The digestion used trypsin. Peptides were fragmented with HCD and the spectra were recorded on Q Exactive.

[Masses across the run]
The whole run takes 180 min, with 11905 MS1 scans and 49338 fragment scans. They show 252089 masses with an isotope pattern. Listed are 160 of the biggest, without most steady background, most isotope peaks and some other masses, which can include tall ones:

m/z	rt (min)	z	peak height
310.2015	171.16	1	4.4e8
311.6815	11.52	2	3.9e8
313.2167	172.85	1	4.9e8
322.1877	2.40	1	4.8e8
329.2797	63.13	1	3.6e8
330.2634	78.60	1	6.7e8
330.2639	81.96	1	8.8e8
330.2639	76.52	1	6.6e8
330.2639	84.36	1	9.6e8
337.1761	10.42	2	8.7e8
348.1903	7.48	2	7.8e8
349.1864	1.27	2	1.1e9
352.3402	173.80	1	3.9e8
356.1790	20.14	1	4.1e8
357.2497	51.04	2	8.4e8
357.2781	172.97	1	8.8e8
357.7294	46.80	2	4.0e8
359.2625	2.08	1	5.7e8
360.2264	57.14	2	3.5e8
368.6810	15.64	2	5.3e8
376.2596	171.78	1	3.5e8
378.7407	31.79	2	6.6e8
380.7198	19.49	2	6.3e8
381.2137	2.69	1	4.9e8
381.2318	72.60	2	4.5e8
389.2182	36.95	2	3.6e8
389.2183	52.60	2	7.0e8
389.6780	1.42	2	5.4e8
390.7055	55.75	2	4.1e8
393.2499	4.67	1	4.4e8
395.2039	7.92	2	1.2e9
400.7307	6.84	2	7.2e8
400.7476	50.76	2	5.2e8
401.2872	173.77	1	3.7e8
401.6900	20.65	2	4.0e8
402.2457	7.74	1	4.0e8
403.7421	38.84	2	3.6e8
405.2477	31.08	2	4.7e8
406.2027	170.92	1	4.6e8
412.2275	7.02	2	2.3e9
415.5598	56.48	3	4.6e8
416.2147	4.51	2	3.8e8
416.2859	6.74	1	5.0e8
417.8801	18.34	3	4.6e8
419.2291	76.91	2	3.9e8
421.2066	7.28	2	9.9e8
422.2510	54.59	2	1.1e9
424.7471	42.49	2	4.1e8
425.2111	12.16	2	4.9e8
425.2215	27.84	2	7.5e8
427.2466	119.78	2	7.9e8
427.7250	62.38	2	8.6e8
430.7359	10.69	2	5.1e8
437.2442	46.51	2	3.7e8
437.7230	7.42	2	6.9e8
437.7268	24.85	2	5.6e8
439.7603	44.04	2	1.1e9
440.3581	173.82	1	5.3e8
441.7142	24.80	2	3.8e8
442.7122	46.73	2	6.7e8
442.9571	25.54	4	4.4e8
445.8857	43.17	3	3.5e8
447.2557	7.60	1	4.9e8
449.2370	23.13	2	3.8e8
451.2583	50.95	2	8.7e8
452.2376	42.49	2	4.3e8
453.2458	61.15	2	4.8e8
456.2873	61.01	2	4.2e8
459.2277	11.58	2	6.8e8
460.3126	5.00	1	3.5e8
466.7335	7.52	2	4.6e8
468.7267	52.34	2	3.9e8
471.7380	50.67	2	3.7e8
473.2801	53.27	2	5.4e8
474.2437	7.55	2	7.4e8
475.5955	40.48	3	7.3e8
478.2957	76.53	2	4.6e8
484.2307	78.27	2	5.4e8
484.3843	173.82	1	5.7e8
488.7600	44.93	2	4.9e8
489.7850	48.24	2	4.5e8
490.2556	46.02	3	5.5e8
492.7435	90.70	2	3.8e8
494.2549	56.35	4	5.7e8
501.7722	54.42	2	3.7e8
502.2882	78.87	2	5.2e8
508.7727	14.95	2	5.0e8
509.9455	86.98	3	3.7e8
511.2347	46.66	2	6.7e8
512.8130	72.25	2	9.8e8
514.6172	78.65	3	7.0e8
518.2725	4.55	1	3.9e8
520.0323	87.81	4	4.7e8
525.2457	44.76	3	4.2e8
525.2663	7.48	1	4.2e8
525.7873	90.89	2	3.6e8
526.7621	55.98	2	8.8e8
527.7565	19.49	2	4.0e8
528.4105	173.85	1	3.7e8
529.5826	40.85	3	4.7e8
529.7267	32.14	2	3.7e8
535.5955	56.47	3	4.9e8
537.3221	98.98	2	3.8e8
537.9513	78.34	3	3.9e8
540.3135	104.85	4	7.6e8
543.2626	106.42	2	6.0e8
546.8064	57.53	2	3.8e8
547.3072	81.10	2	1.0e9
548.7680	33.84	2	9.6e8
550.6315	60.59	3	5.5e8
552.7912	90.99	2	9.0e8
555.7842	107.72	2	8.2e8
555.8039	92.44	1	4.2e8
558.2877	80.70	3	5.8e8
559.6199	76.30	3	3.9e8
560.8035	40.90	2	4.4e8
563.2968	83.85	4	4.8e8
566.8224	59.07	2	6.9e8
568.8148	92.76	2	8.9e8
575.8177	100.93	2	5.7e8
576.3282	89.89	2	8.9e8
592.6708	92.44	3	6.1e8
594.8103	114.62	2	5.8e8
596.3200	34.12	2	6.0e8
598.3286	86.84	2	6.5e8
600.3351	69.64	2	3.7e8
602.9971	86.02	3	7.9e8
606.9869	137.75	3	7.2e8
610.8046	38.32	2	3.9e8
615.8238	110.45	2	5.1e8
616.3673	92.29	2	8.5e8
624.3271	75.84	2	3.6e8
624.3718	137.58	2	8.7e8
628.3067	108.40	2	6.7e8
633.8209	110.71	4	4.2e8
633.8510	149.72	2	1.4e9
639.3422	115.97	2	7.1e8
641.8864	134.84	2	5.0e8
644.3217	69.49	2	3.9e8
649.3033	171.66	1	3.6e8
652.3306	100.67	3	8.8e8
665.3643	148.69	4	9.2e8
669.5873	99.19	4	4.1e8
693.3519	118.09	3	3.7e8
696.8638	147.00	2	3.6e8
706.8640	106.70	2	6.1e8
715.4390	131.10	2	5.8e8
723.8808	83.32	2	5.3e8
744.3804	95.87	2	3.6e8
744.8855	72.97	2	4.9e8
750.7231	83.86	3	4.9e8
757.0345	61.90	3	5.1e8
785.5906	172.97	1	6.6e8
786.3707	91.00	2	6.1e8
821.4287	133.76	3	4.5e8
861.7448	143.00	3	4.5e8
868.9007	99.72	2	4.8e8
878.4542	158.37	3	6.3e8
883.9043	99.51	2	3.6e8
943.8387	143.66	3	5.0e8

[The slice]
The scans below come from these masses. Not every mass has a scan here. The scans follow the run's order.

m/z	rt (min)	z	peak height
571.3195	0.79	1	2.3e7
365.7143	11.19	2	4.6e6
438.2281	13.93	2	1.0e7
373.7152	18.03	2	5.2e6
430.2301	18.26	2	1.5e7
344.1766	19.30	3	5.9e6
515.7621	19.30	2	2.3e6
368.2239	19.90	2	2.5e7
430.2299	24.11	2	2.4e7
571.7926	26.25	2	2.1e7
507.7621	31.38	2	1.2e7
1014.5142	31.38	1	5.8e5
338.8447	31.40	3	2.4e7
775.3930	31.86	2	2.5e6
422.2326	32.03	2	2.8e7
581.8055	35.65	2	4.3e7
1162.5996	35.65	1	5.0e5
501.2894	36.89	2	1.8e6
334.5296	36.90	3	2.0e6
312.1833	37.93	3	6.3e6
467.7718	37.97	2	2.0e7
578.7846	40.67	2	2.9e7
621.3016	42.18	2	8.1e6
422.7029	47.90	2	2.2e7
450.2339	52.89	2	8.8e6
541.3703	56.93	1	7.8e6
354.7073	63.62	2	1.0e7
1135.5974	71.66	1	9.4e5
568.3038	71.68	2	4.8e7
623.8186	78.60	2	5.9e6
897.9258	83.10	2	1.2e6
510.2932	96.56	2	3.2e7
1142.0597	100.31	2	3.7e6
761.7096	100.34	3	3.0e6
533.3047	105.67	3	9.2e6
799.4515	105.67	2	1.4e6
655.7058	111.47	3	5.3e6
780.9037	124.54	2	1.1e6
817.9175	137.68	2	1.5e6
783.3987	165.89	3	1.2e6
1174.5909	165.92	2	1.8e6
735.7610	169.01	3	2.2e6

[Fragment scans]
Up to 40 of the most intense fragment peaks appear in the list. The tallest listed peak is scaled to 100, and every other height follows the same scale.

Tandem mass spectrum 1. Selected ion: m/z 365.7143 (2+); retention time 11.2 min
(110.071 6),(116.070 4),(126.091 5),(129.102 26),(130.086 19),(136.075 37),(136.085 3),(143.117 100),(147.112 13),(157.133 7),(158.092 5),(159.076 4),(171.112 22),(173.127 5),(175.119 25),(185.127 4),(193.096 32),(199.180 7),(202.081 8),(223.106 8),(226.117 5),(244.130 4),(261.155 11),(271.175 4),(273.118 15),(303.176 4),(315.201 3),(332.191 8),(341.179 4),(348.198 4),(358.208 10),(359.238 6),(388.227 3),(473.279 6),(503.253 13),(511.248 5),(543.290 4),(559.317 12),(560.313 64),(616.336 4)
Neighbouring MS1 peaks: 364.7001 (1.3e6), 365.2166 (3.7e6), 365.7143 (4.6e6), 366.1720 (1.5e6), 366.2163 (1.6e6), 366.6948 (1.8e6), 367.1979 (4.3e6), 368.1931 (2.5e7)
Rank 1: AVSNAIR
P(correct): 75%
What each peak is: 175.12 -> y1; 359.24 -> y3; 473.28 -> y4; 560.31 -> y5; 171.11 -> b2; 158.09 -> y1-NH3; 271.18 -> y2-NH3; 543.29 -> y5-NH3; 143.12 -> a2; 157.13 -> internal AI-CO; 185.13 -> internal AI; 202.08 -> internal SN; 273.12 -> internal SNA

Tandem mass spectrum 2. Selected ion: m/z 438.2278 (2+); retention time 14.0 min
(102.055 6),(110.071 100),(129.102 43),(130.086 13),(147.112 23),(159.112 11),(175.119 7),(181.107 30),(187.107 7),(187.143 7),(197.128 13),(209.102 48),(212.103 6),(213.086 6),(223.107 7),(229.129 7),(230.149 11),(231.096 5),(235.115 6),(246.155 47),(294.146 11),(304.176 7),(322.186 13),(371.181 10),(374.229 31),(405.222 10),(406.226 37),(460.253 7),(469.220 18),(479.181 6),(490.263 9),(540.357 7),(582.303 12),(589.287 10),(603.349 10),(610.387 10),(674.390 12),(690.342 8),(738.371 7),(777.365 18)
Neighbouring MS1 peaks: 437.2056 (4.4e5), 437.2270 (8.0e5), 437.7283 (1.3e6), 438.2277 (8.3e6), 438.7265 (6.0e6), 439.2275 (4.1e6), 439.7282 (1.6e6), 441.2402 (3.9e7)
Rank 1: HAIM[Oxidation]LM[Oxidation]K
P(correct): 99%
What each peak is: 147.11 -> y1; 294.15 -> y2; 209.10 -> b2; 322.19 -> b3; 469.22 -> b4; 235.12 -> b4++; 582.30 -> b5; 129.10 -> y1-H2O; 130.09 -> y1-NH3; 230.15 -> y2-CH4SO; 603.35 -> y5-CH4SO; 674.39 -> y6-CH4SO; 304.18 -> b3-H2O; 405.22 -> b4-CH4SO; 181.11 -> a2; 406.23 -> precursor-CH4SO++; 110.07 -> immonium H
Probable co-eluting peptide: VSTEVDAR [z=2] - 175.12 -> y1; 187.11 -> b2; 246.16 -> y2; 460.25 -> y4; 589.29 -> y5; 690.34 -> y6; 777.37 -> y7

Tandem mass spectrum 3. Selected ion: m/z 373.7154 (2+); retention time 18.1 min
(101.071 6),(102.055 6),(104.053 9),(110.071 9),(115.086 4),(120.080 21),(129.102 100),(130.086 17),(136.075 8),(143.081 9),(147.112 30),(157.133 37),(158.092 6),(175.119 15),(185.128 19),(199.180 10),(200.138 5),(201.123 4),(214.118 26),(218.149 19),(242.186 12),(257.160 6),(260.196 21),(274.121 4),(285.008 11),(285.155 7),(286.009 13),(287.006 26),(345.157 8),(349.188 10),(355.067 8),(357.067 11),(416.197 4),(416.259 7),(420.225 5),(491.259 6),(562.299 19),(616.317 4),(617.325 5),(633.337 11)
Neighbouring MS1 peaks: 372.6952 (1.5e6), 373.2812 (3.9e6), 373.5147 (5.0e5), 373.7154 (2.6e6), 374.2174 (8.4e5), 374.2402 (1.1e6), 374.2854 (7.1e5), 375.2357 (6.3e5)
Rank 1: LAAAAMAK
P(correct): 99%
What each peak is: 147.11 -> y1; 218.15 -> y2; 349.19 -> y3; 420.23 -> y4; 491.26 -> y5; 562.30 -> y6; 633.34 -> y7; 185.13 -> b2; 129.10 -> y1-H2O; 130.09 -> y1-NH3; 200.14 -> y2-H2O; 201.12 -> y2-NH3; 157.13 -> a2; 214.12 -> internal AAA; 274.12 -> internal AAM; 285.16 -> internal AAAA; 345.16 -> internal AAAM; 104.05 -> immonium M

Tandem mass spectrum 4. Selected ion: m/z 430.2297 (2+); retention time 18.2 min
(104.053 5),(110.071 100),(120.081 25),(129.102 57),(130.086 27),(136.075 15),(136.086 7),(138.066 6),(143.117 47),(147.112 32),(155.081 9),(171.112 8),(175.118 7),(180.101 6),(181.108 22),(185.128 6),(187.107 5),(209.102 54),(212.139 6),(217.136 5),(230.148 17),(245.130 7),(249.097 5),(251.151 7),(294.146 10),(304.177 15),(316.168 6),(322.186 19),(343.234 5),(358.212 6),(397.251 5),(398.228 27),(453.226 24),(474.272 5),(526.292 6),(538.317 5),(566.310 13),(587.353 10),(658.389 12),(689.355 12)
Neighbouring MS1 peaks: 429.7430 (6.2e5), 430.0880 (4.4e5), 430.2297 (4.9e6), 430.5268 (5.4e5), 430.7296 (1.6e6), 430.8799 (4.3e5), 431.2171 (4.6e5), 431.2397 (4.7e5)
Compared with scan 2, the neutral mass is about 16.00 Da lighter. Shared peaks include that scan's b2, b3, y1 and y2. Moved by the same mass: that scan's b4 to 453.23, b5 to 566.31.
Rank 1: HAIMLM[Oxidation]K
P(correct): 99%
What each peak is: 147.11 -> y1; 294.15 -> y2; 209.10 -> b2; 322.19 -> b3; 453.23 -> b4; 566.31 -> b5; 129.10 -> y1-H2O; 130.09 -> y1-NH3; 230.15 -> y2-CH4SO; 343.23 -> y3-CH4SO; 474.27 -> y4-CH4SO; 587.35 -> y5-CH4SO; 658.39 -> y6-CH4SO; 304.18 -> b3-H2O; 181.11 -> a2; 538.32 -> a5; 398.23 -> precursor-CH4SO++; 185.13 -> internal AI; 217.14 -> internal IM-CO; 245.13 -> internal IM; 316.17 -> internal AIM; 358.21 -> internal IML; 104.05 -> immonium M; 110.07 -> immonium H

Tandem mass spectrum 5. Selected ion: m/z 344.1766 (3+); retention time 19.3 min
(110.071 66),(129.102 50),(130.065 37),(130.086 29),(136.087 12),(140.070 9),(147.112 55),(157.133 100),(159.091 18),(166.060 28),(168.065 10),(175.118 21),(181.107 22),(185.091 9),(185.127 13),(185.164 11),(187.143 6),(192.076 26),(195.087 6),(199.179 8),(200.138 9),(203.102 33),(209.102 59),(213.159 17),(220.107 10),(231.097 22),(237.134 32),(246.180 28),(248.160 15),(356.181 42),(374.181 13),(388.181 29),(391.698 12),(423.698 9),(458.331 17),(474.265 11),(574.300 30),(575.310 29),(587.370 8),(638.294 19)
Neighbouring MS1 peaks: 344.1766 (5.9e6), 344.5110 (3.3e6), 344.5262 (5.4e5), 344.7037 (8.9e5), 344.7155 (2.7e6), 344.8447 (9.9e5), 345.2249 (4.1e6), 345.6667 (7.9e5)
Rank 1: AIAHGM[Oxidation]WTK
P(correct): 99%
What each peak is: 147.11 -> y1; 248.16 -> y2; 638.29 -> y5; 388.18 -> y6++; 423.70 -> y7++; 185.13 -> b2; 129.10 -> y1-H2O; 130.09 -> y1-NH3; 574.30 -> y5-CH4SO; 356.18 -> y6-CH4SO++; 391.70 -> y7-CH4SO++; 157.13 -> a2; 110.07 -> immonium H; 159.09 -> immonium W

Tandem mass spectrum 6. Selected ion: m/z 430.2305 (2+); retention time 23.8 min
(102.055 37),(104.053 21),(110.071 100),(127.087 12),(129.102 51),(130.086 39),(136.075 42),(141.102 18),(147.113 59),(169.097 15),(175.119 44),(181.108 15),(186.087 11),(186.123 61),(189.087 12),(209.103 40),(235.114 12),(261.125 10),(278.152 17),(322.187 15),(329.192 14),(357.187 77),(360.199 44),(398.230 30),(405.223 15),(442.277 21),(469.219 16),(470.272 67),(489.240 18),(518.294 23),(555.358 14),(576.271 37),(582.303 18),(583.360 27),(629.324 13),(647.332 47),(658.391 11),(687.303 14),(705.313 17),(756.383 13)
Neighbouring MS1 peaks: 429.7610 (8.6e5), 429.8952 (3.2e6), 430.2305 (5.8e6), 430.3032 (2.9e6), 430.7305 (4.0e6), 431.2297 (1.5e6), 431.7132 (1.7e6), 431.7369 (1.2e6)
Same precursor as scan 4, but 6 min later. A modification may sit on another residue here, which would move the fragments between the two sites. Recurring here: that scan's b2, b3 and y1.
Rank 1: HAIM[Oxidation]LMK
P(correct): 99%
What each peak is: 147.11 -> y1; 278.15 -> y2; 209.10 -> b2; 322.19 -> b3; 469.22 -> b4; 235.11 -> b4++; 582.30 -> b5; 129.10 -> y1-H2O; 130.09 -> y1-NH3; 261.13 -> y2-NH3; 658.39 -> y6-CH4SO; 405.22 -> b4-CH4SO; 181.11 -> a2; 398.23 -> precursor-CH4SO++; 104.05 -> immonium M; 110.07 -> immonium H

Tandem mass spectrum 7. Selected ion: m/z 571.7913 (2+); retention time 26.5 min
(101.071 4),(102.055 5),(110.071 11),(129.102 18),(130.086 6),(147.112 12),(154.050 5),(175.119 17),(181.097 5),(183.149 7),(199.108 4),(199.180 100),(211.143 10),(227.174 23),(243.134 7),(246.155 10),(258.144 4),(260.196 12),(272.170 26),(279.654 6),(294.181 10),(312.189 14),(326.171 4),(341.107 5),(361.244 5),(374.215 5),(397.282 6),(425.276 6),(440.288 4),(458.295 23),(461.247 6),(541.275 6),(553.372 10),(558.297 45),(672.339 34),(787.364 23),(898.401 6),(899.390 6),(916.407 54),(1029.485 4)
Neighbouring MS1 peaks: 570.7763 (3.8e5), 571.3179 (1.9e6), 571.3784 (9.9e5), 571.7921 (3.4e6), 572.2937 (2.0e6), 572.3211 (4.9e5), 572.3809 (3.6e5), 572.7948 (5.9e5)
Rank 1: LIEDNPSQAR
P(correct): 99%
What each peak is: 175.12 -> y1; 246.16 -> y2; 374.22 -> y3; 461.25 -> y4; 558.30 -> y5; 279.65 -> y5++; 672.34 -> y6; 787.36 -> y7; 916.41 -> y8; 1029.49 -> y9; 227.17 -> b2; 541.28 -> y5-NH3; 898.40 -> y8-H2O; 899.39 -> y8-NH3; 199.18 -> a2; 243.13 -> internal IE; 101.07 -> immonium Q; 102.06 -> immonium E

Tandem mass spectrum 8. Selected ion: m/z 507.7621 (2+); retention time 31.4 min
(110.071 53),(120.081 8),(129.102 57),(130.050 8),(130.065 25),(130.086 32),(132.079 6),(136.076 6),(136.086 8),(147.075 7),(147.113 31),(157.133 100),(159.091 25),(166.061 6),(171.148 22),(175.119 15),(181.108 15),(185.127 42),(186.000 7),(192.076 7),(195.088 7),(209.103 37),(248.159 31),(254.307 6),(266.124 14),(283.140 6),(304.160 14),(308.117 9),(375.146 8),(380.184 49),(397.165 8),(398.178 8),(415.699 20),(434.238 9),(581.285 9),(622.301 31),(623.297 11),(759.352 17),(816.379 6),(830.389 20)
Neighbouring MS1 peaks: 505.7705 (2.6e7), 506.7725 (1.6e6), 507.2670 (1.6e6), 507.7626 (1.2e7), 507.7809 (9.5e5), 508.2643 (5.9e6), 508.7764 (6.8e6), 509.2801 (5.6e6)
Compared with scan 5, this peptide measures about 16.00 Da lighter. Recurring here: scan 5's b2, y1 and y2. Shifted by that mass, divided by the ion's charge: scan 5's y5 to 622.30, y6++ to 380.18, y7++ to 415.70.
Rank 1: AIAHGMWTK
P(correct): 99%
What each peak is: 147.11 -> y1; 248.16 -> y2; 434.24 -> y3; 283.14 -> y4++; 622.30 -> y5; 759.35 -> y6; 380.18 -> y6++; 830.39 -> y7; 415.70 -> y7++; 185.13 -> b2; 581.29 -> b6; 129.10 -> y1-H2O; 130.09 -> y1-NH3; 157.13 -> a2; 181.11 -> internal AH-CO; 195.09 -> internal HG; 209.10 -> internal AH; 266.12 -> internal AHG; 375.15 -> internal GMW; 397.17 -> internal AHGM; 110.07 -> immonium H; 159.09 -> immonium W

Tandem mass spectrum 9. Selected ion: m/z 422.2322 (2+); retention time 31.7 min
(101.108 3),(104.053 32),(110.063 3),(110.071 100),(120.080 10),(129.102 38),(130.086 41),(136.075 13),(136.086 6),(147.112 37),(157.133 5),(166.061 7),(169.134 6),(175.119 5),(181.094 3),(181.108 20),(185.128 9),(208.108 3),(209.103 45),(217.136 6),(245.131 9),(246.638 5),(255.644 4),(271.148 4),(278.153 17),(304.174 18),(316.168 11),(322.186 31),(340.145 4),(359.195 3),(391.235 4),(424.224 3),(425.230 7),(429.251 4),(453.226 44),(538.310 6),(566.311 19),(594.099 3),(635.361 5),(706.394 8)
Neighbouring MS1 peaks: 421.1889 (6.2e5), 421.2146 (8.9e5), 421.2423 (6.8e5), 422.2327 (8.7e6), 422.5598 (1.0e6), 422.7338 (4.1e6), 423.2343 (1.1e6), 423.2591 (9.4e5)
Against scan 4, this peptide measures about 16.00 Da lighter. The peaks in common include that scan's b2, b3, b4, b5 and y1. Shifted by that mass: scan 4's y2 to 278.15.
Rank 1: HAIMLMK
P(correct): 99%
What each peak is: 147.11 -> y1; 278.15 -> y2; 391.24 -> y3; 635.36 -> y5; 706.39 -> y6; 209.10 -> b2; 322.19 -> b3; 453.23 -> b4; 566.31 -> b5; 129.10 -> y1-H2O; 130.09 -> y1-NH3; 304.17 -> b3-H2O; 181.11 -> a2; 425.23 -> a4; 157.13 -> internal AI-CO; 185.13 -> internal AI; 217.14 -> internal IM-CO; 245.13 -> internal IM; 316.17 -> internal AIM; 429.25 -> internal AIML; 101.11 -> immonium K; 104.05 -> immonium M; 110.07 -> immonium H

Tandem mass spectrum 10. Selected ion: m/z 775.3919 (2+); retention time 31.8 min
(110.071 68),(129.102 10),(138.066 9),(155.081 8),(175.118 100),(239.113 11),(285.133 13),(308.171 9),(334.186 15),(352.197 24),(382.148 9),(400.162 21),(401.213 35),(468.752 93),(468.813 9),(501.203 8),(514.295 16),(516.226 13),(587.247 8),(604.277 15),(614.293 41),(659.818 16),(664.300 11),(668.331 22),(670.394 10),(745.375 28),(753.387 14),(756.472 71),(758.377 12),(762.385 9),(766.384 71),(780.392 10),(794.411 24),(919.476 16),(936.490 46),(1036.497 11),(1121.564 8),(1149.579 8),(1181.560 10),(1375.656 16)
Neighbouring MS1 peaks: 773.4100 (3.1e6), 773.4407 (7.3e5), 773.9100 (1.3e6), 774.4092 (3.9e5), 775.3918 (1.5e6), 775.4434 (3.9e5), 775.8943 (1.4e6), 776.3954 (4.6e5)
Rank 1: ITHFDHERIPER
P(correct): 99%
What each peak is: 175.12 -> y1; 401.21 -> y3; 514.30 -> y4; 670.39 -> y5; 936.49 -> y7; 468.75 -> y7++; 668.33 -> y10++; 352.20 -> b3; 614.29 -> b5; 1036.50 -> b8; 1149.58 -> b9; 1375.66 -> b11; 919.48 -> y7-NH3; 1181.56 -> y9-NH3; 659.82 -> y10-NH3++; 334.19 -> b3-H2O; 766.38 -> precursor-H2O++; 239.11 -> internal TH; 285.13 -> internal HF; 400.16 -> internal HFD; 501.20 -> internal THFD; 110.07 -> immonium H

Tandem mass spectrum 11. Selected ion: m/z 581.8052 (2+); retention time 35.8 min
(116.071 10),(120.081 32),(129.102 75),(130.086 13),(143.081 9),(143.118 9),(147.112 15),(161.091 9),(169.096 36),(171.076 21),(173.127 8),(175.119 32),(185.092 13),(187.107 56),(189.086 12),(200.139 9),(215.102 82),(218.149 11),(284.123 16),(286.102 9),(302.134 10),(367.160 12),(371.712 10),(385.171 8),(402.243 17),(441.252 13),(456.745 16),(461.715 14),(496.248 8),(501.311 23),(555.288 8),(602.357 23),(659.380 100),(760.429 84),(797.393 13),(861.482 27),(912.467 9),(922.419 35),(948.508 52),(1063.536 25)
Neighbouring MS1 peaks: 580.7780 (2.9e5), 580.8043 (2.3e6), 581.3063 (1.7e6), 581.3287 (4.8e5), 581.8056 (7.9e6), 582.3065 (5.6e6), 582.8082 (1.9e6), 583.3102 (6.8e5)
Rank 1: VDSTTGTVNLR
P(correct): 99%
What each peak is: 175.12 -> y1; 402.24 -> y3; 501.31 -> y4; 602.36 -> y5; 659.38 -> y6; 760.43 -> y7; 861.48 -> y8; 948.51 -> y9; 1063.54 -> y10; 215.10 -> b2; 302.13 -> b3; 371.71 -> y7-H2O++; 284.12 -> b3-H2O; 385.17 -> b4-H2O; 187.11 -> a2; 161.09 -> internal ST-CO; 171.08 -> internal ST-H2O; 189.09 -> internal ST

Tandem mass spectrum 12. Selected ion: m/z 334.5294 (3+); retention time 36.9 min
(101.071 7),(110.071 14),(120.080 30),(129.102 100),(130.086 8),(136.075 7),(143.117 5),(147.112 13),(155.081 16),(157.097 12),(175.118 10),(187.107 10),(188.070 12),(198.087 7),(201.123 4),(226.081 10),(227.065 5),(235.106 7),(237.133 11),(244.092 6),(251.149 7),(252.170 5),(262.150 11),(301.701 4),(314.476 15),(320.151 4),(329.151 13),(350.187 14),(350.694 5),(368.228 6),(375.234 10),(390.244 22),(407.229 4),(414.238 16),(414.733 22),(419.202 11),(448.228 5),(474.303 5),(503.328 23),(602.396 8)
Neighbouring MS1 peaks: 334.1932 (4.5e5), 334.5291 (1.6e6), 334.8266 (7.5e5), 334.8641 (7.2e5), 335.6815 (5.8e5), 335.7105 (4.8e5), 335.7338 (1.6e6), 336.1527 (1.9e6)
Rank 1: GVQDVLSRK
P(correct): 99%
What each peak is: 147.11 -> y1; 390.24 -> y3; 503.33 -> y4; 252.17 -> y4++; 602.40 -> y5; 301.70 -> y5++; 157.10 -> b2; 130.09 -> y1-NH3; 414.24 -> y7-H2O++; 414.73 -> y7-NH3++; 129.10 -> a2; 201.12 -> internal LS; 244.09 -> internal QD; 101.07 -> immonium Q

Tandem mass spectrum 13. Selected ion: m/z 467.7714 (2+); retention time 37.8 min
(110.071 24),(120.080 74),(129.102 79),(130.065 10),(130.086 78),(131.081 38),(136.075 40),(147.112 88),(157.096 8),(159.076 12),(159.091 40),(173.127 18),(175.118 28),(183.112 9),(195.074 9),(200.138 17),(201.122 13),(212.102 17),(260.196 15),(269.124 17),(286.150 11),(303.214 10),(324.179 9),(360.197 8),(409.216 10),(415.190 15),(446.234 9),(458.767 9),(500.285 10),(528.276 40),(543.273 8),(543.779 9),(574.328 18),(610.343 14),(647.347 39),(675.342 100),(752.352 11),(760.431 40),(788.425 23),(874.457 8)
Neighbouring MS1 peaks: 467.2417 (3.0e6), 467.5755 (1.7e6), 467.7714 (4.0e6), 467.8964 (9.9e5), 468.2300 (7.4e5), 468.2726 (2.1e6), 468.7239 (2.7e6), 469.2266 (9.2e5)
Rank 1: ERELFIK
P(correct): 90%
What each peak is: 147.11 -> y1; 260.20 -> y2; 286.15 -> b2; 415.19 -> b3; 528.28 -> b4; 675.34 -> b5; 788.43 -> b6; 129.10 -> y1-H2O; 130.09 -> y1-NH3; 269.12 -> b2-NH3; 647.35 -> a5; 760.43 -> a6; 458.77 -> precursor-H2O++; 120.08 -> immonium F

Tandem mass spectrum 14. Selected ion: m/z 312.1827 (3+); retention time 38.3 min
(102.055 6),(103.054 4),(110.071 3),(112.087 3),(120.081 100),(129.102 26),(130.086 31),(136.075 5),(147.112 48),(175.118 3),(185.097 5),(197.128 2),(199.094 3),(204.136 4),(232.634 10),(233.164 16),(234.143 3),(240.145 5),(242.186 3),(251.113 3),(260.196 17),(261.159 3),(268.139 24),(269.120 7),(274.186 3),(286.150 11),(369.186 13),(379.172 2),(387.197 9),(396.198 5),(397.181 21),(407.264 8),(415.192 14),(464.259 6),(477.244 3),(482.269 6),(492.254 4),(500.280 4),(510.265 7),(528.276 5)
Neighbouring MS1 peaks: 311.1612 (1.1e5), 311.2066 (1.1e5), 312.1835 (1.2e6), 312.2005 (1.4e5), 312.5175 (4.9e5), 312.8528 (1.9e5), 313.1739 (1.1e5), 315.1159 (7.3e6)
The same neutral mass as scan 13, in a different charge state and at about the same time. The peaks in common include scan 13's b2, b3, b4, y1 and y2.
Rank 1: ERELFIK
P(correct): 99%
What each peak is: 147.11 -> y1; 260.20 -> y2; 407.26 -> y3; 204.14 -> y3++; 286.15 -> b2; 415.19 -> b3; 528.28 -> b4; 129.10 -> y1-H2O; 130.09 -> y1-NH3; 242.19 -> y2-H2O; 268.14 -> b2-H2O; 269.12 -> b2-NH3; 397.18 -> b3-H2O; 199.09 -> b3-H2O++; 510.27 -> b4-H2O; 102.06 -> a1; 387.20 -> a3; 500.28 -> a4; 233.16 -> internal LF-CO; 261.16 -> internal LF; 112.09 -> immonium R-NH3; 120.08 -> immonium F

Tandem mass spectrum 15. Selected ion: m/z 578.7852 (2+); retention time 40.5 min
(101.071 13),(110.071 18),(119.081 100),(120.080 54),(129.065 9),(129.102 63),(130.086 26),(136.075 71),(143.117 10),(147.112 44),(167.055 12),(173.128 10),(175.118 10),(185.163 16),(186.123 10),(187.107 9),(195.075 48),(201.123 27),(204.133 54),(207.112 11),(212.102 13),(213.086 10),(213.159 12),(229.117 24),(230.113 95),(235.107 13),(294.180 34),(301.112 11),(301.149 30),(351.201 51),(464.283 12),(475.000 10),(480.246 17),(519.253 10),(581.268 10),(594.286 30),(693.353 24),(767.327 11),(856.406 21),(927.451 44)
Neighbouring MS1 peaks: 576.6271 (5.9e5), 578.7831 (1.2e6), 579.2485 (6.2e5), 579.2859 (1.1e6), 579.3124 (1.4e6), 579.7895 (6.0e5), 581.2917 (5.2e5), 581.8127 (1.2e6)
Rank 1: TQAYVNGEFK
P(correct): 99%
What each peak is: 147.11 -> y1; 294.18 -> y2; 480.25 -> y4; 594.29 -> y5; 693.35 -> y6; 927.45 -> y8; 230.11 -> b2; 301.15 -> b3; 129.10 -> y1-H2O; 130.09 -> y1-NH3; 519.25 -> y9-H2O++; 212.10 -> b2-H2O; 213.09 -> b2-NH3; 207.11 -> internal AY-CO; 235.11 -> internal AY; 301.11 -> internal NGE; 101.07 -> immonium Q; 120.08 -> immonium F; 136.08 -> immonium Y

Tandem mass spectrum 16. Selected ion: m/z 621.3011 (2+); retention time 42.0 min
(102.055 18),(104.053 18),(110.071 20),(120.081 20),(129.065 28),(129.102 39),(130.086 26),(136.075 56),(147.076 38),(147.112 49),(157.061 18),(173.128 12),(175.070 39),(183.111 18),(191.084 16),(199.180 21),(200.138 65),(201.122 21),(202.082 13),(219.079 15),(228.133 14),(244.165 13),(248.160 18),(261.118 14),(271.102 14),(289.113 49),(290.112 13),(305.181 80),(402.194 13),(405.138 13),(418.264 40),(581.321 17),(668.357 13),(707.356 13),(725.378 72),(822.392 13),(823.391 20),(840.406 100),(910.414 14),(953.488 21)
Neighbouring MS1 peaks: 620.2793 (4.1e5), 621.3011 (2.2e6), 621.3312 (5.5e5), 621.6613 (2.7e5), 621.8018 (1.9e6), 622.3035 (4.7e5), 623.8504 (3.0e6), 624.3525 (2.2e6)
Rank 1: SSNLDGSYIGTK
P(correct): 50%
Other contenders: SSNLDGSYLGTK, probability 50%
I/L variants: identical fragment masses.
What each peak is for the leading candidate: 147.11 -> y1; 248.16 -> y2; 305.18 -> y3; 418.26 -> y4; 581.32 -> y5; 668.36 -> y6; 725.38 -> y7; 840.41 -> y8; 953.49 -> y9; 175.07 -> b2; 289.11 -> b3; 402.19 -> b4; 129.10 -> y1-H2O; 130.09 -> y1-NH3; 822.39 -> y8-H2O; 157.06 -> b2-H2O; 271.10 -> b3-H2O; 147.08 -> a2; 261.12 -> a3; 200.14 -> internal NL-CO; 202.08 -> internal SN; 228.13 -> internal NL; 136.08 -> immonium Y

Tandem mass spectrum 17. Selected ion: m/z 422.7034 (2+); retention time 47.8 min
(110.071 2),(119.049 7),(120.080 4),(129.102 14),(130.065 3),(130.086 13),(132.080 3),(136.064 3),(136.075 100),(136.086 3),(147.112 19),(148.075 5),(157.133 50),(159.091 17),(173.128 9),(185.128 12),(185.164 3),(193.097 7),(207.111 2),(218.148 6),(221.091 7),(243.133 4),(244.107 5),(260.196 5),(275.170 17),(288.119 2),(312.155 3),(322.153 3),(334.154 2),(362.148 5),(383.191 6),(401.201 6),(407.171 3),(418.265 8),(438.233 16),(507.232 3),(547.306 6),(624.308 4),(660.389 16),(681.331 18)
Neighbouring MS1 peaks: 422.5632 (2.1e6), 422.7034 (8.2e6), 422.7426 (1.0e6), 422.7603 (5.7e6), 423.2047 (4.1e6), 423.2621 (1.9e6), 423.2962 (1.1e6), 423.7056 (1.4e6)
Rank 1: YGWYGAK
P(correct): 99%
What each peak is: 147.11 -> y1; 218.15 -> y2; 275.17 -> y3; 438.23 -> y4; 624.31 -> y5; 681.33 -> y6; 221.09 -> b2; 407.17 -> b3; 129.10 -> y1-H2O; 130.09 -> y1-NH3; 193.10 -> a2; 244.11 -> internal GW; 136.08 -> immonium Y; 159.09 -> immonium W

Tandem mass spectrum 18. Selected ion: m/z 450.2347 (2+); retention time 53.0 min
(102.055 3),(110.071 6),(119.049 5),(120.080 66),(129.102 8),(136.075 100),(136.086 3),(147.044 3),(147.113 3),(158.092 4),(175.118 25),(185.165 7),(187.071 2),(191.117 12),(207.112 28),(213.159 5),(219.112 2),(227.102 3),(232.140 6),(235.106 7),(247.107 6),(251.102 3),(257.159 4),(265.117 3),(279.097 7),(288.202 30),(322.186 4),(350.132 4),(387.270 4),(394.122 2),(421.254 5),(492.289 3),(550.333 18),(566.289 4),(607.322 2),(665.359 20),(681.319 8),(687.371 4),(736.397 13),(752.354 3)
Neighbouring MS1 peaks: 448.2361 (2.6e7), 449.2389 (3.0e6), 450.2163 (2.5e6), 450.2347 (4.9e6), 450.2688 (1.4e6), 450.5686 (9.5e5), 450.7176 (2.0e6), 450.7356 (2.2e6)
Rank 1: YADYLVR
P(correct): 99%
What each peak is: 175.12 -> y1; 387.27 -> y3; 550.33 -> y4; 665.36 -> y5; 736.40 -> y6; 235.11 -> b2; 350.13 -> b3; 158.09 -> y1-NH3; 257.16 -> y2-NH3; 207.11 -> a2; 185.17 -> internal LV-CO; 187.07 -> internal AD; 213.16 -> internal LV; 251.10 -> internal DY-CO; 279.10 -> internal DY; 136.08 -> immonium Y

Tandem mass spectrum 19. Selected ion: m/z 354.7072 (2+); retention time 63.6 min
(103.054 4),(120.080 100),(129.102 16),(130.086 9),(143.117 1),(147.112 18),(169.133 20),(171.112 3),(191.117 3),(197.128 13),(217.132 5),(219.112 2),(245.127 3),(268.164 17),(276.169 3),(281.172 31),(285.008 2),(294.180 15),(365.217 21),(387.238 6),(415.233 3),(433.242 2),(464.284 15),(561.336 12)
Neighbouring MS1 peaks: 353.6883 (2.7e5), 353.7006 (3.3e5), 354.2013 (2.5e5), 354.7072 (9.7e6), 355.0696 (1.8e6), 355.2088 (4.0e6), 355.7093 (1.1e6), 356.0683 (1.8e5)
Rank 1: no confident match

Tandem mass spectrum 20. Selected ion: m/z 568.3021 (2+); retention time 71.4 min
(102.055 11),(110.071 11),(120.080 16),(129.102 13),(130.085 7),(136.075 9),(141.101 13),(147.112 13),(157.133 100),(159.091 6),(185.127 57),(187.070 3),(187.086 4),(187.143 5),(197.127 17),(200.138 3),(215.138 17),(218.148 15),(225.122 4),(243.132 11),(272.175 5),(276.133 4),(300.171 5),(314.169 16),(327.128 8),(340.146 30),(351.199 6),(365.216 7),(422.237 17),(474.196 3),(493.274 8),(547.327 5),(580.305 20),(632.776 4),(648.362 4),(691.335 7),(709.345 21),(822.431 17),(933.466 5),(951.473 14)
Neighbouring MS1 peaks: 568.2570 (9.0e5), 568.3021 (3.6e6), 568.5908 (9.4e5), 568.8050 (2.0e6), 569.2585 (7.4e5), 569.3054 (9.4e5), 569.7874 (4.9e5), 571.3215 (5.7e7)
Rank 1: ALEIESAGFAK
P(correct): 99%
What each peak is: 147.11 -> y1; 218.15 -> y2; 365.22 -> y3; 422.24 -> y4; 493.27 -> y5; 580.31 -> y6; 709.35 -> y7; 822.43 -> y8; 951.47 -> y9; 185.13 -> b2; 314.17 -> b3; 129.10 -> y1-H2O; 130.09 -> y1-NH3; 200.14 -> y2-H2O; 691.34 -> y7-H2O; 933.47 -> y9-H2O; 157.13 -> a2; 215.14 -> internal LE-CO; 225.12 -> internal LE-H2O; 243.13 -> internal LE; 276.13 -> internal AGF; 102.06 -> immonium E; 120.08 -> immonium F

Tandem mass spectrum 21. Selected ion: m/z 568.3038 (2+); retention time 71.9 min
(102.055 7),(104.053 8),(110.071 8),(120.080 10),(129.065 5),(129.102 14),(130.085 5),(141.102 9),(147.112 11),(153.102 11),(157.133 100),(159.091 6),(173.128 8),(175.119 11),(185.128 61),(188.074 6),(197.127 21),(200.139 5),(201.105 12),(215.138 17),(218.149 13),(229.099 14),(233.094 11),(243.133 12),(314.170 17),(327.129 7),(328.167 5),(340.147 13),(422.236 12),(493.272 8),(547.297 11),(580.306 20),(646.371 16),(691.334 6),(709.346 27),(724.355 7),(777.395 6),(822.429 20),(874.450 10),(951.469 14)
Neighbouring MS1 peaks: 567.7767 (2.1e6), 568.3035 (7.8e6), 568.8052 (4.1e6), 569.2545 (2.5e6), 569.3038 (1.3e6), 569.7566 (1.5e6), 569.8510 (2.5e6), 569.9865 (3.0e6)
The same precursor as scan 20. Shared peaks include that scan's y1, y2, y4, y5, y6, y7, y8 and y9.
Rank 1: ALEIESAGFAK
P(correct): 99%
What each peak is: 147.11 -> y1; 218.15 -> y2; 422.24 -> y4; 493.27 -> y5; 580.31 -> y6; 709.35 -> y7; 822.43 -> y8; 951.47 -> y9; 185.13 -> b2; 314.17 -> b3; 129.10 -> y1-H2O; 130.09 -> y1-NH3; 200.14 -> y2-H2O; 691.33 -> y7-H2O; 157.13 -> a2; 129.07 -> internal AG; 215.14 -> internal LE-CO; 243.13 -> internal LE; 102.06 -> immonium E; 120.08 -> immonium F

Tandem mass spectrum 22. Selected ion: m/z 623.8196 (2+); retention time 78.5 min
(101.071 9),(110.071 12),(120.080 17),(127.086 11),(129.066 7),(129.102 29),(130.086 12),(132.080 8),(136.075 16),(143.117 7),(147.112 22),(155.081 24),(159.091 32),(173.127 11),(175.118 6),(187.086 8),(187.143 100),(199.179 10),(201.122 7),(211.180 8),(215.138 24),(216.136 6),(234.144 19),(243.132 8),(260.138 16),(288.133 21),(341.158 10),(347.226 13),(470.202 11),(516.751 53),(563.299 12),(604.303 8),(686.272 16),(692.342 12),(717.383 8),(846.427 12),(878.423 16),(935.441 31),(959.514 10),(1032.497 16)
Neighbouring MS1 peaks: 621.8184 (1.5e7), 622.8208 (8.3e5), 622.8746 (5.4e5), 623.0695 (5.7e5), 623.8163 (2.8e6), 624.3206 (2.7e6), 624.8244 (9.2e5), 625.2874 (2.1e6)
Rank 1: TWIEISGTSPR
P(correct): 85%
What each peak is: 175.12 -> y1; 604.30 -> y6; 717.38 -> y7; 846.43 -> y8; 959.51 -> y9; 288.13 -> b2; 260.14 -> a2; 159.09 -> immonium W

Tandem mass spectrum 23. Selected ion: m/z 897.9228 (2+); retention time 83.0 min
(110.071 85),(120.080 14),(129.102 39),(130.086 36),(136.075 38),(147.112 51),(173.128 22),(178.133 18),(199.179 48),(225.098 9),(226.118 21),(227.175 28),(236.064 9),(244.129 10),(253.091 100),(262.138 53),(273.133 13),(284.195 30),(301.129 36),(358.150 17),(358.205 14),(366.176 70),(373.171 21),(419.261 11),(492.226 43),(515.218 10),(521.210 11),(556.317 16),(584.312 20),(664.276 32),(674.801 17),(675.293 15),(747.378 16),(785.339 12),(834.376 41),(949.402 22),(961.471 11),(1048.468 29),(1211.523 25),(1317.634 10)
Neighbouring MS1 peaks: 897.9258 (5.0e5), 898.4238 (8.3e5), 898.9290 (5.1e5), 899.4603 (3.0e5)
Rank 1: LLGYHYVDGIGDTEDK
P(correct): 99%
What each peak is: 147.11 -> y1; 262.14 -> y2; 492.23 -> y4; 664.28 -> y6; 834.38 -> y8; 949.40 -> y9; 1048.47 -> y10; 1211.52 -> y11; 674.80 -> y12++; 227.18 -> b2; 284.20 -> b3; 584.31 -> b5; 747.38 -> b6; 961.47 -> b8; 129.10 -> y1-H2O; 130.09 -> y1-NH3; 244.13 -> y2-H2O; 373.17 -> y3-H2O; 199.18 -> a2; 556.32 -> a5; 273.13 -> internal YH-CO; 301.13 -> internal YH; 358.15 -> internal GYH; 515.22 -> internal HYVD; 521.21 -> internal GYHY; 110.07 -> immonium H; 136.08 -> immonium Y

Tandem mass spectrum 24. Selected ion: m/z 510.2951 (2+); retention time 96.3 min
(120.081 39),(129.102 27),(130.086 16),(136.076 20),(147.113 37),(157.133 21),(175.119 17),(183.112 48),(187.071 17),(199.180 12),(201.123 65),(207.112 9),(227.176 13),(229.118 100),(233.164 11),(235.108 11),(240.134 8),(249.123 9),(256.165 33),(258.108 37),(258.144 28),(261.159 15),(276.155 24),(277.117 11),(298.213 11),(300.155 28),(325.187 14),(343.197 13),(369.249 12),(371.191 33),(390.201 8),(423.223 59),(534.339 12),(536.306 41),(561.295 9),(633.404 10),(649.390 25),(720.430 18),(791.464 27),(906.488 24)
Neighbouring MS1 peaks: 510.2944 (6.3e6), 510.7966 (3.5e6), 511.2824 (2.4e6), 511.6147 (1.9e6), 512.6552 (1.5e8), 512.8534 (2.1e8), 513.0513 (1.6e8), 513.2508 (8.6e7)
Rank 1: LDAAIIFEK
P(correct): 99%
What each peak is: 147.11 -> y1; 276.16 -> y2; 423.22 -> y3; 536.31 -> y4; 649.39 -> y5; 720.43 -> y6; 791.46 -> y7; 906.49 -> y8; 229.12 -> b2; 300.16 -> b3; 371.19 -> b4; 129.10 -> y1-H2O; 130.09 -> y1-NH3; 258.14 -> y2-H2O; 201.12 -> a2; 343.20 -> a4; 187.07 -> internal DA; 199.18 -> internal II-CO; 227.18 -> internal II; 233.16 -> internal IF-CO; 249.12 -> internal FE-CO; 256.17 -> internal AAI; 258.11 -> internal DAA; 261.16 -> internal IF; 277.12 -> internal FE; 298.21 -> internal AII; 369.25 -> internal AAII; 390.20 -> internal IFE; 120.08 -> immonium F

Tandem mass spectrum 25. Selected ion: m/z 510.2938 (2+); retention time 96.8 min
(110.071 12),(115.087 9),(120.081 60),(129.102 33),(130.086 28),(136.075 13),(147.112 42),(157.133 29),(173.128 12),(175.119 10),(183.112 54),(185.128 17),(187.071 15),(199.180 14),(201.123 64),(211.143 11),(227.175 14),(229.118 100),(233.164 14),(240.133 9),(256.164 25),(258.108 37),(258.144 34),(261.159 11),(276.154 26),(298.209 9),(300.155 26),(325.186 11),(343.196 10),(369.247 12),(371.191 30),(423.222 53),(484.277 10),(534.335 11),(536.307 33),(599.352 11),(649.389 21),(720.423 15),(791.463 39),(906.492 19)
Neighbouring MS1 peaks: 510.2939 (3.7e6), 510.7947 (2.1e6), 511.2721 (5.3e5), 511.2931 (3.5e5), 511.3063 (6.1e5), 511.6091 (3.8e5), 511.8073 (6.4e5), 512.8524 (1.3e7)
Same precursor as scan 24. Recurring here: that scan's y1, y2, y3, y4, y5, y6, y7 and y8.
Rank 1: LDAAIIFEK
P(correct): 99%
What each peak is: 147.11 -> y1; 276.15 -> y2; 423.22 -> y3; 536.31 -> y4; 649.39 -> y5; 720.42 -> y6; 791.46 -> y7; 906.49 -> y8; 229.12 -> b2; 300.16 -> b3; 371.19 -> b4; 484.28 -> b5; 129.10 -> y1-H2O; 130.09 -> y1-NH3; 258.14 -> y2-H2O; 201.12 -> a2; 343.20 -> a4; 157.13 -> internal AI-CO; 185.13 -> internal AI; 187.07 -> internal DA; 199.18 -> internal II-CO; 227.18 -> internal II; 233.16 -> internal IF-CO; 256.16 -> internal AAI; 258.11 -> internal DAA; 261.16 -> internal IF; 298.21 -> internal AII; 369.25 -> internal AAII; 120.08 -> immonium F

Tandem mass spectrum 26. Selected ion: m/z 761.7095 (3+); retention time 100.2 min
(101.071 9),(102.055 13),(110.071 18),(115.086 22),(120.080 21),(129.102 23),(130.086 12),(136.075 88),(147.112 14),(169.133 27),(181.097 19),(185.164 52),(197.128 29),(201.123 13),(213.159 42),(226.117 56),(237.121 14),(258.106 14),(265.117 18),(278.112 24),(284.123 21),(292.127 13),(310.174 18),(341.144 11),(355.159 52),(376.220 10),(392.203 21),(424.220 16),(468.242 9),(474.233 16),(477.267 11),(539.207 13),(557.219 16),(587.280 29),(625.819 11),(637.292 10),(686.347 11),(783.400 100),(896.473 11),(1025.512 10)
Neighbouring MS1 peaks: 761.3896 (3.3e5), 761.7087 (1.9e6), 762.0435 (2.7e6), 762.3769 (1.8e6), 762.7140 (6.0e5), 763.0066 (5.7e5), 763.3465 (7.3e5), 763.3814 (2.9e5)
Rank 1: LVYTPEDGSAPQEIPVYNYK
P(correct): 99%
What each peak is: 147.11 -> y1; 310.17 -> y2; 424.22 -> y3; 587.28 -> y4; 686.35 -> y5; 783.40 -> y6; 392.20 -> y6++; 896.47 -> y7; 1025.51 -> y8; 625.82 -> y10++; 213.16 -> b2; 376.22 -> b3; 477.27 -> b4; 129.10 -> y1-H2O; 130.09 -> y1-NH3; 185.16 -> a2; 169.13 -> internal PV-CO; 197.13 -> internal PV; 226.12 -> internal PQ; 237.12 -> internal YT-CO; 258.11 -> internal QE; 265.12 -> internal YT; 278.11 -> internal YN; 355.16 -> internal PQE; 468.24 -> internal PQEI; 474.23 -> internal PVYN; 557.22 -> internal PEDGSA; 637.29 -> internal PVYNY; 101.07 -> immonium Q; 102.06 -> immonium E; 136.08 -> immonium Y

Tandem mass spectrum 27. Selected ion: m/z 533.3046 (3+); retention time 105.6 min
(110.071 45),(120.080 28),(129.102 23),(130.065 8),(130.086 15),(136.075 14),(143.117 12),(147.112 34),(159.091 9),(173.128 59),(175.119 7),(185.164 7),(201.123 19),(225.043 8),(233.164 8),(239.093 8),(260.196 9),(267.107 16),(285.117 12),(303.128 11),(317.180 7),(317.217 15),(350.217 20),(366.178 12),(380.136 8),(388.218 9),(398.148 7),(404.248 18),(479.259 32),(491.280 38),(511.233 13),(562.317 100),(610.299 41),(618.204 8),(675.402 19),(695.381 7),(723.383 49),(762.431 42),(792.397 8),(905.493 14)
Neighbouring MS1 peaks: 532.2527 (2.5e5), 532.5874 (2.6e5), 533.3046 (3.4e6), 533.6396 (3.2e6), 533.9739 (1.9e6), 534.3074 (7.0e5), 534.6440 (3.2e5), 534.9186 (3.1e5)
Rank 1: VIHEMLLSIASSGIK
P(correct): 99%
What each peak is: 147.11 -> y1; 260.20 -> y2; 317.22 -> y3; 404.25 -> y4; 491.28 -> y5; 562.32 -> y6; 675.40 -> y7; 762.43 -> y8; 350.22 -> b3; 479.26 -> b4; 610.30 -> b5; 723.38 -> b6; 129.10 -> y1-H2O; 130.09 -> y1-NH3; 905.49 -> b8-H2O; 185.16 -> a2; 173.13 -> internal LS-CO; 201.12 -> internal LS; 267.11 -> internal HE; 303.13 -> internal ASSG; 380.14 -> internal HEM-H2O; 398.15 -> internal HEM; 511.23 -> internal IHEM; 110.07 -> immonium H

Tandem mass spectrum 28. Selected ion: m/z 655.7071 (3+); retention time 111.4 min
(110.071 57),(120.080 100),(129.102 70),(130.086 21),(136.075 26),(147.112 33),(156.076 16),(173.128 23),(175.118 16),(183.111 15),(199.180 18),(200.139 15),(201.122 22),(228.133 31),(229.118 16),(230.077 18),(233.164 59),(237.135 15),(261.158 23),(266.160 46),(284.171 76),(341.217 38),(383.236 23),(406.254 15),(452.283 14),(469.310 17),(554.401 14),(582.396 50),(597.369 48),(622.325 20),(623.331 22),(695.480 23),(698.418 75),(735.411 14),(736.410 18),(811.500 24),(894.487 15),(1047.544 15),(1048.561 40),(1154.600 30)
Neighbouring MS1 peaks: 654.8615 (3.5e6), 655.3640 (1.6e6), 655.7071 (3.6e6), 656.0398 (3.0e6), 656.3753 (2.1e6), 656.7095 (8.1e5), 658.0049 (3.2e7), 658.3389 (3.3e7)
Rank 1: unassigned

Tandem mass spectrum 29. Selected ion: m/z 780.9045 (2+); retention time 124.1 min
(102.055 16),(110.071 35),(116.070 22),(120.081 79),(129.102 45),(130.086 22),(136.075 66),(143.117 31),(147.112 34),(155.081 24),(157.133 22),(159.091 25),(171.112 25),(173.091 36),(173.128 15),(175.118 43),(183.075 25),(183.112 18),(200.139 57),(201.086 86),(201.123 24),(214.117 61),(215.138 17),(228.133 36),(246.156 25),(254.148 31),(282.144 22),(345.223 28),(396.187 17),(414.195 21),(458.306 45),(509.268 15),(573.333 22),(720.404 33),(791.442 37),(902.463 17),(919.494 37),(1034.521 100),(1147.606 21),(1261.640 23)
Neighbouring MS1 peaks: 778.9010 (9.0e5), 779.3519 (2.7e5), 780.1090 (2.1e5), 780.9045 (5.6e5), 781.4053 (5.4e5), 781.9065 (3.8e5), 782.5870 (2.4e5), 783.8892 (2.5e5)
Rank 1: EAVNIDQAFDIVAR
P(correct): 99%
What each peak is: 175.12 -> y1; 246.16 -> y2; 345.22 -> y3; 458.31 -> y4; 573.33 -> y5; 720.40 -> y6; 791.44 -> y7; 919.49 -> y8; 1034.52 -> y9; 1147.61 -> y10; 1261.64 -> y11; 201.09 -> b2; 414.20 -> b4; 902.46 -> y8-NH3; 183.08 -> b2-H2O; 282.14 -> b3-H2O; 396.19 -> b4-H2O; 509.27 -> b5-H2O; 102.06 -> a1; 173.09 -> a2; 143.12 -> internal AV-CO; 171.11 -> internal AV; 200.14 -> internal NI-CO; 214.12 -> internal VN; 228.13 -> internal NI; 120.08 -> immonium F

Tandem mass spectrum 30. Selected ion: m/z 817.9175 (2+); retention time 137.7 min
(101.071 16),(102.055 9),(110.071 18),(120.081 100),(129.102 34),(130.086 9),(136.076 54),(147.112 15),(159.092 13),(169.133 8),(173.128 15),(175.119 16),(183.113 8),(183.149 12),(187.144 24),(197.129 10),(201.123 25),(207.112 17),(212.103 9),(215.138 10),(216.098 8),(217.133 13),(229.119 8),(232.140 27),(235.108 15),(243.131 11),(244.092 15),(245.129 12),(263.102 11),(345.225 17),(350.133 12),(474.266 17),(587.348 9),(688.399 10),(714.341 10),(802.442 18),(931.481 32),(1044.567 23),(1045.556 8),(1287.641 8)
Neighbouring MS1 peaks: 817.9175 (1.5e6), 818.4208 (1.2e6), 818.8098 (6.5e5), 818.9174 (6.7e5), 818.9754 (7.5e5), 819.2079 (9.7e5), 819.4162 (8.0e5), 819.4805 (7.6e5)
Rank 1: unknown

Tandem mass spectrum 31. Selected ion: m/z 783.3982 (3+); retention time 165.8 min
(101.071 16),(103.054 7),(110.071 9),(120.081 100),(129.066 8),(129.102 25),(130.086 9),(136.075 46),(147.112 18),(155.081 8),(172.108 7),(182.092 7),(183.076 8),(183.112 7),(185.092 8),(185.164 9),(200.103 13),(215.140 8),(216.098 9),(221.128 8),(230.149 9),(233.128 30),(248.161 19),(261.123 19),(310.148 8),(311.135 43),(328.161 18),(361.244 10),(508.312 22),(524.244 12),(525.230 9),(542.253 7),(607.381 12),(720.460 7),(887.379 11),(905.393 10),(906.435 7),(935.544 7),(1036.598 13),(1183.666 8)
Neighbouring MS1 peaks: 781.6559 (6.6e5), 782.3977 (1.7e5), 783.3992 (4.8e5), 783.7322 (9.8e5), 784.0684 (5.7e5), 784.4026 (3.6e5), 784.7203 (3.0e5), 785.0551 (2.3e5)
Rank 1: QAQVDFTDPYFTNTLVFLTK
P(correct): 99%
What each peak is: 147.11 -> y1; 248.16 -> y2; 361.24 -> y3; 508.31 -> y4; 607.38 -> y5; 720.46 -> y6; 935.54 -> y8; 1036.60 -> y9; 1183.67 -> y10; 200.10 -> b2; 328.16 -> b3; 542.25 -> b5; 905.39 -> b8; 129.10 -> y1-H2O; 130.09 -> y1-NH3; 230.15 -> y2-H2O; 182.09 -> b2-H2O; 183.08 -> b2-NH3; 310.15 -> b3-H2O; 311.14 -> b3-NH3; 524.24 -> b5-H2O; 525.23 -> b5-NH3; 887.38 -> b8-H2O; 101.07 -> a1; 172.11 -> a2; 215.14 -> internal TL; 216.10 -> internal TN; 233.13 -> internal PY-CO; 261.12 -> internal PY; 120.08 -> immonium F; 136.08 -> immonium Y

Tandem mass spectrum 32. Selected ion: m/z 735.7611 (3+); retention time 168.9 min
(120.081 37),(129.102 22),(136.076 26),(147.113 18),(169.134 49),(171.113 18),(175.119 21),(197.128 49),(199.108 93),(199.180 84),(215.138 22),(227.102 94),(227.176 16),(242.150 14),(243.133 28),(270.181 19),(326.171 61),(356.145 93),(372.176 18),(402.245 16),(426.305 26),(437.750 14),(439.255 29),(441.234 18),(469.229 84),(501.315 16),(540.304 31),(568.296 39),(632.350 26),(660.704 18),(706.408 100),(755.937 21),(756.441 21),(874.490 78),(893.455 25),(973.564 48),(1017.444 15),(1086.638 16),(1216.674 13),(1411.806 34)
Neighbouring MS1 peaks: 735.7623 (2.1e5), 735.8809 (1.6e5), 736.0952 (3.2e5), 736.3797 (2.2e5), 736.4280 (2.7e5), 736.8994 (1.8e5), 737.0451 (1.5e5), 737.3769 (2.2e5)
Rank 1: LIPEELVPVEIVGK[Carbamidomethyl]MVLNR
P(correct): 70%
What each peak is: 175.12 -> y1; 402.25 -> y3; 501.32 -> y4; 632.35 -> y5; 874.49 -> y7; 437.75 -> y7++; 973.56 -> y8; 1086.64 -> y9; 1411.81 -> y12; 706.41 -> y12++; 755.94 -> y13++; 227.18 -> b2; 199.18 -> a2; 270.18 -> internal IVG; 326.17 -> internal PVE; 356.15 -> internal PEE; 372.18 -> internal EEL; 439.26 -> internal ELVP; 469.23 -> internal IPEE; 568.30 -> internal PEELV; 756.44 -> y13++ iso1

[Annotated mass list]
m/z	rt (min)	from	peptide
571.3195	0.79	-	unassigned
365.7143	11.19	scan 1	AVSNAIR (uncertain)
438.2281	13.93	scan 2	HAIM[Oxidation]LM[Oxidation]K
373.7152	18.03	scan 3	LAAAAMAK
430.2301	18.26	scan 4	HAIMLM[Oxidation]K
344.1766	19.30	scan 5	AIAHGM[Oxidation]WTK
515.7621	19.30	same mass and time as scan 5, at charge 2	AIAHGM[Oxidation]WTK
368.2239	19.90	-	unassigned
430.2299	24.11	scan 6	HAIM[Oxidation]LMK
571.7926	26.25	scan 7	LIEDNPSQAR
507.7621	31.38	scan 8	AIAHGMWTK
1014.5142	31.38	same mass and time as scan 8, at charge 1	AIAHGMWTK
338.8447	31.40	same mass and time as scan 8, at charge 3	AIAHGMWTK
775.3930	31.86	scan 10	ITHFDHERIPER
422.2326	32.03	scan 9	HAIMLMK
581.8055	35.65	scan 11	VDSTTGTVNLR
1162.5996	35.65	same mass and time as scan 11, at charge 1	VDSTTGTVNLR
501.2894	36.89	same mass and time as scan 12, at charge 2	GVQDVLSRK
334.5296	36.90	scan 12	GVQDVLSRK
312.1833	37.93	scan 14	ERELFIK
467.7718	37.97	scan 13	ERELFIK
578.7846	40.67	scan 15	TQAYVNGEFK
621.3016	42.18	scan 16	SSNLDGSYIGTK (I or L uncertain)
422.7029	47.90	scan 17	YGWYGAK
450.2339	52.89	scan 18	YADYLVR
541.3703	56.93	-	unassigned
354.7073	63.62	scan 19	unassigned
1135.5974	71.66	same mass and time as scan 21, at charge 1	ALEIESAGFAK
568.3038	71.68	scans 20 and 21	ALEIESAGFAK
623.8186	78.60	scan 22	TWIEISGTSPR
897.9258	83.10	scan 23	LLGYHYVDGIGDTEDK
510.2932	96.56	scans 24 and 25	LDAAIIFEK
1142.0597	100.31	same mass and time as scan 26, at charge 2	LVYTPEDGSAPQEIPVYNYK
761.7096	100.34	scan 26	LVYTPEDGSAPQEIPVYNYK
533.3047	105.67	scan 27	VIHEMLLSIASSGIK
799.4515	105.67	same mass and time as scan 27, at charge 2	VIHEMLLSIASSGIK
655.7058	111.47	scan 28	unassigned
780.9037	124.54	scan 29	EAVNIDQAFDIVAR
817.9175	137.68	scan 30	unassigned
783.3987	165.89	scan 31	QAQVDFTDPYFTNTLVFLTK
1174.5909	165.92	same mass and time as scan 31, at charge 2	QAQVDFTDPYFTNTLVFLTK
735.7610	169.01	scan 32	LIPEELVPVEIVGK[Carbamidomethyl]MVLNR (uncertain)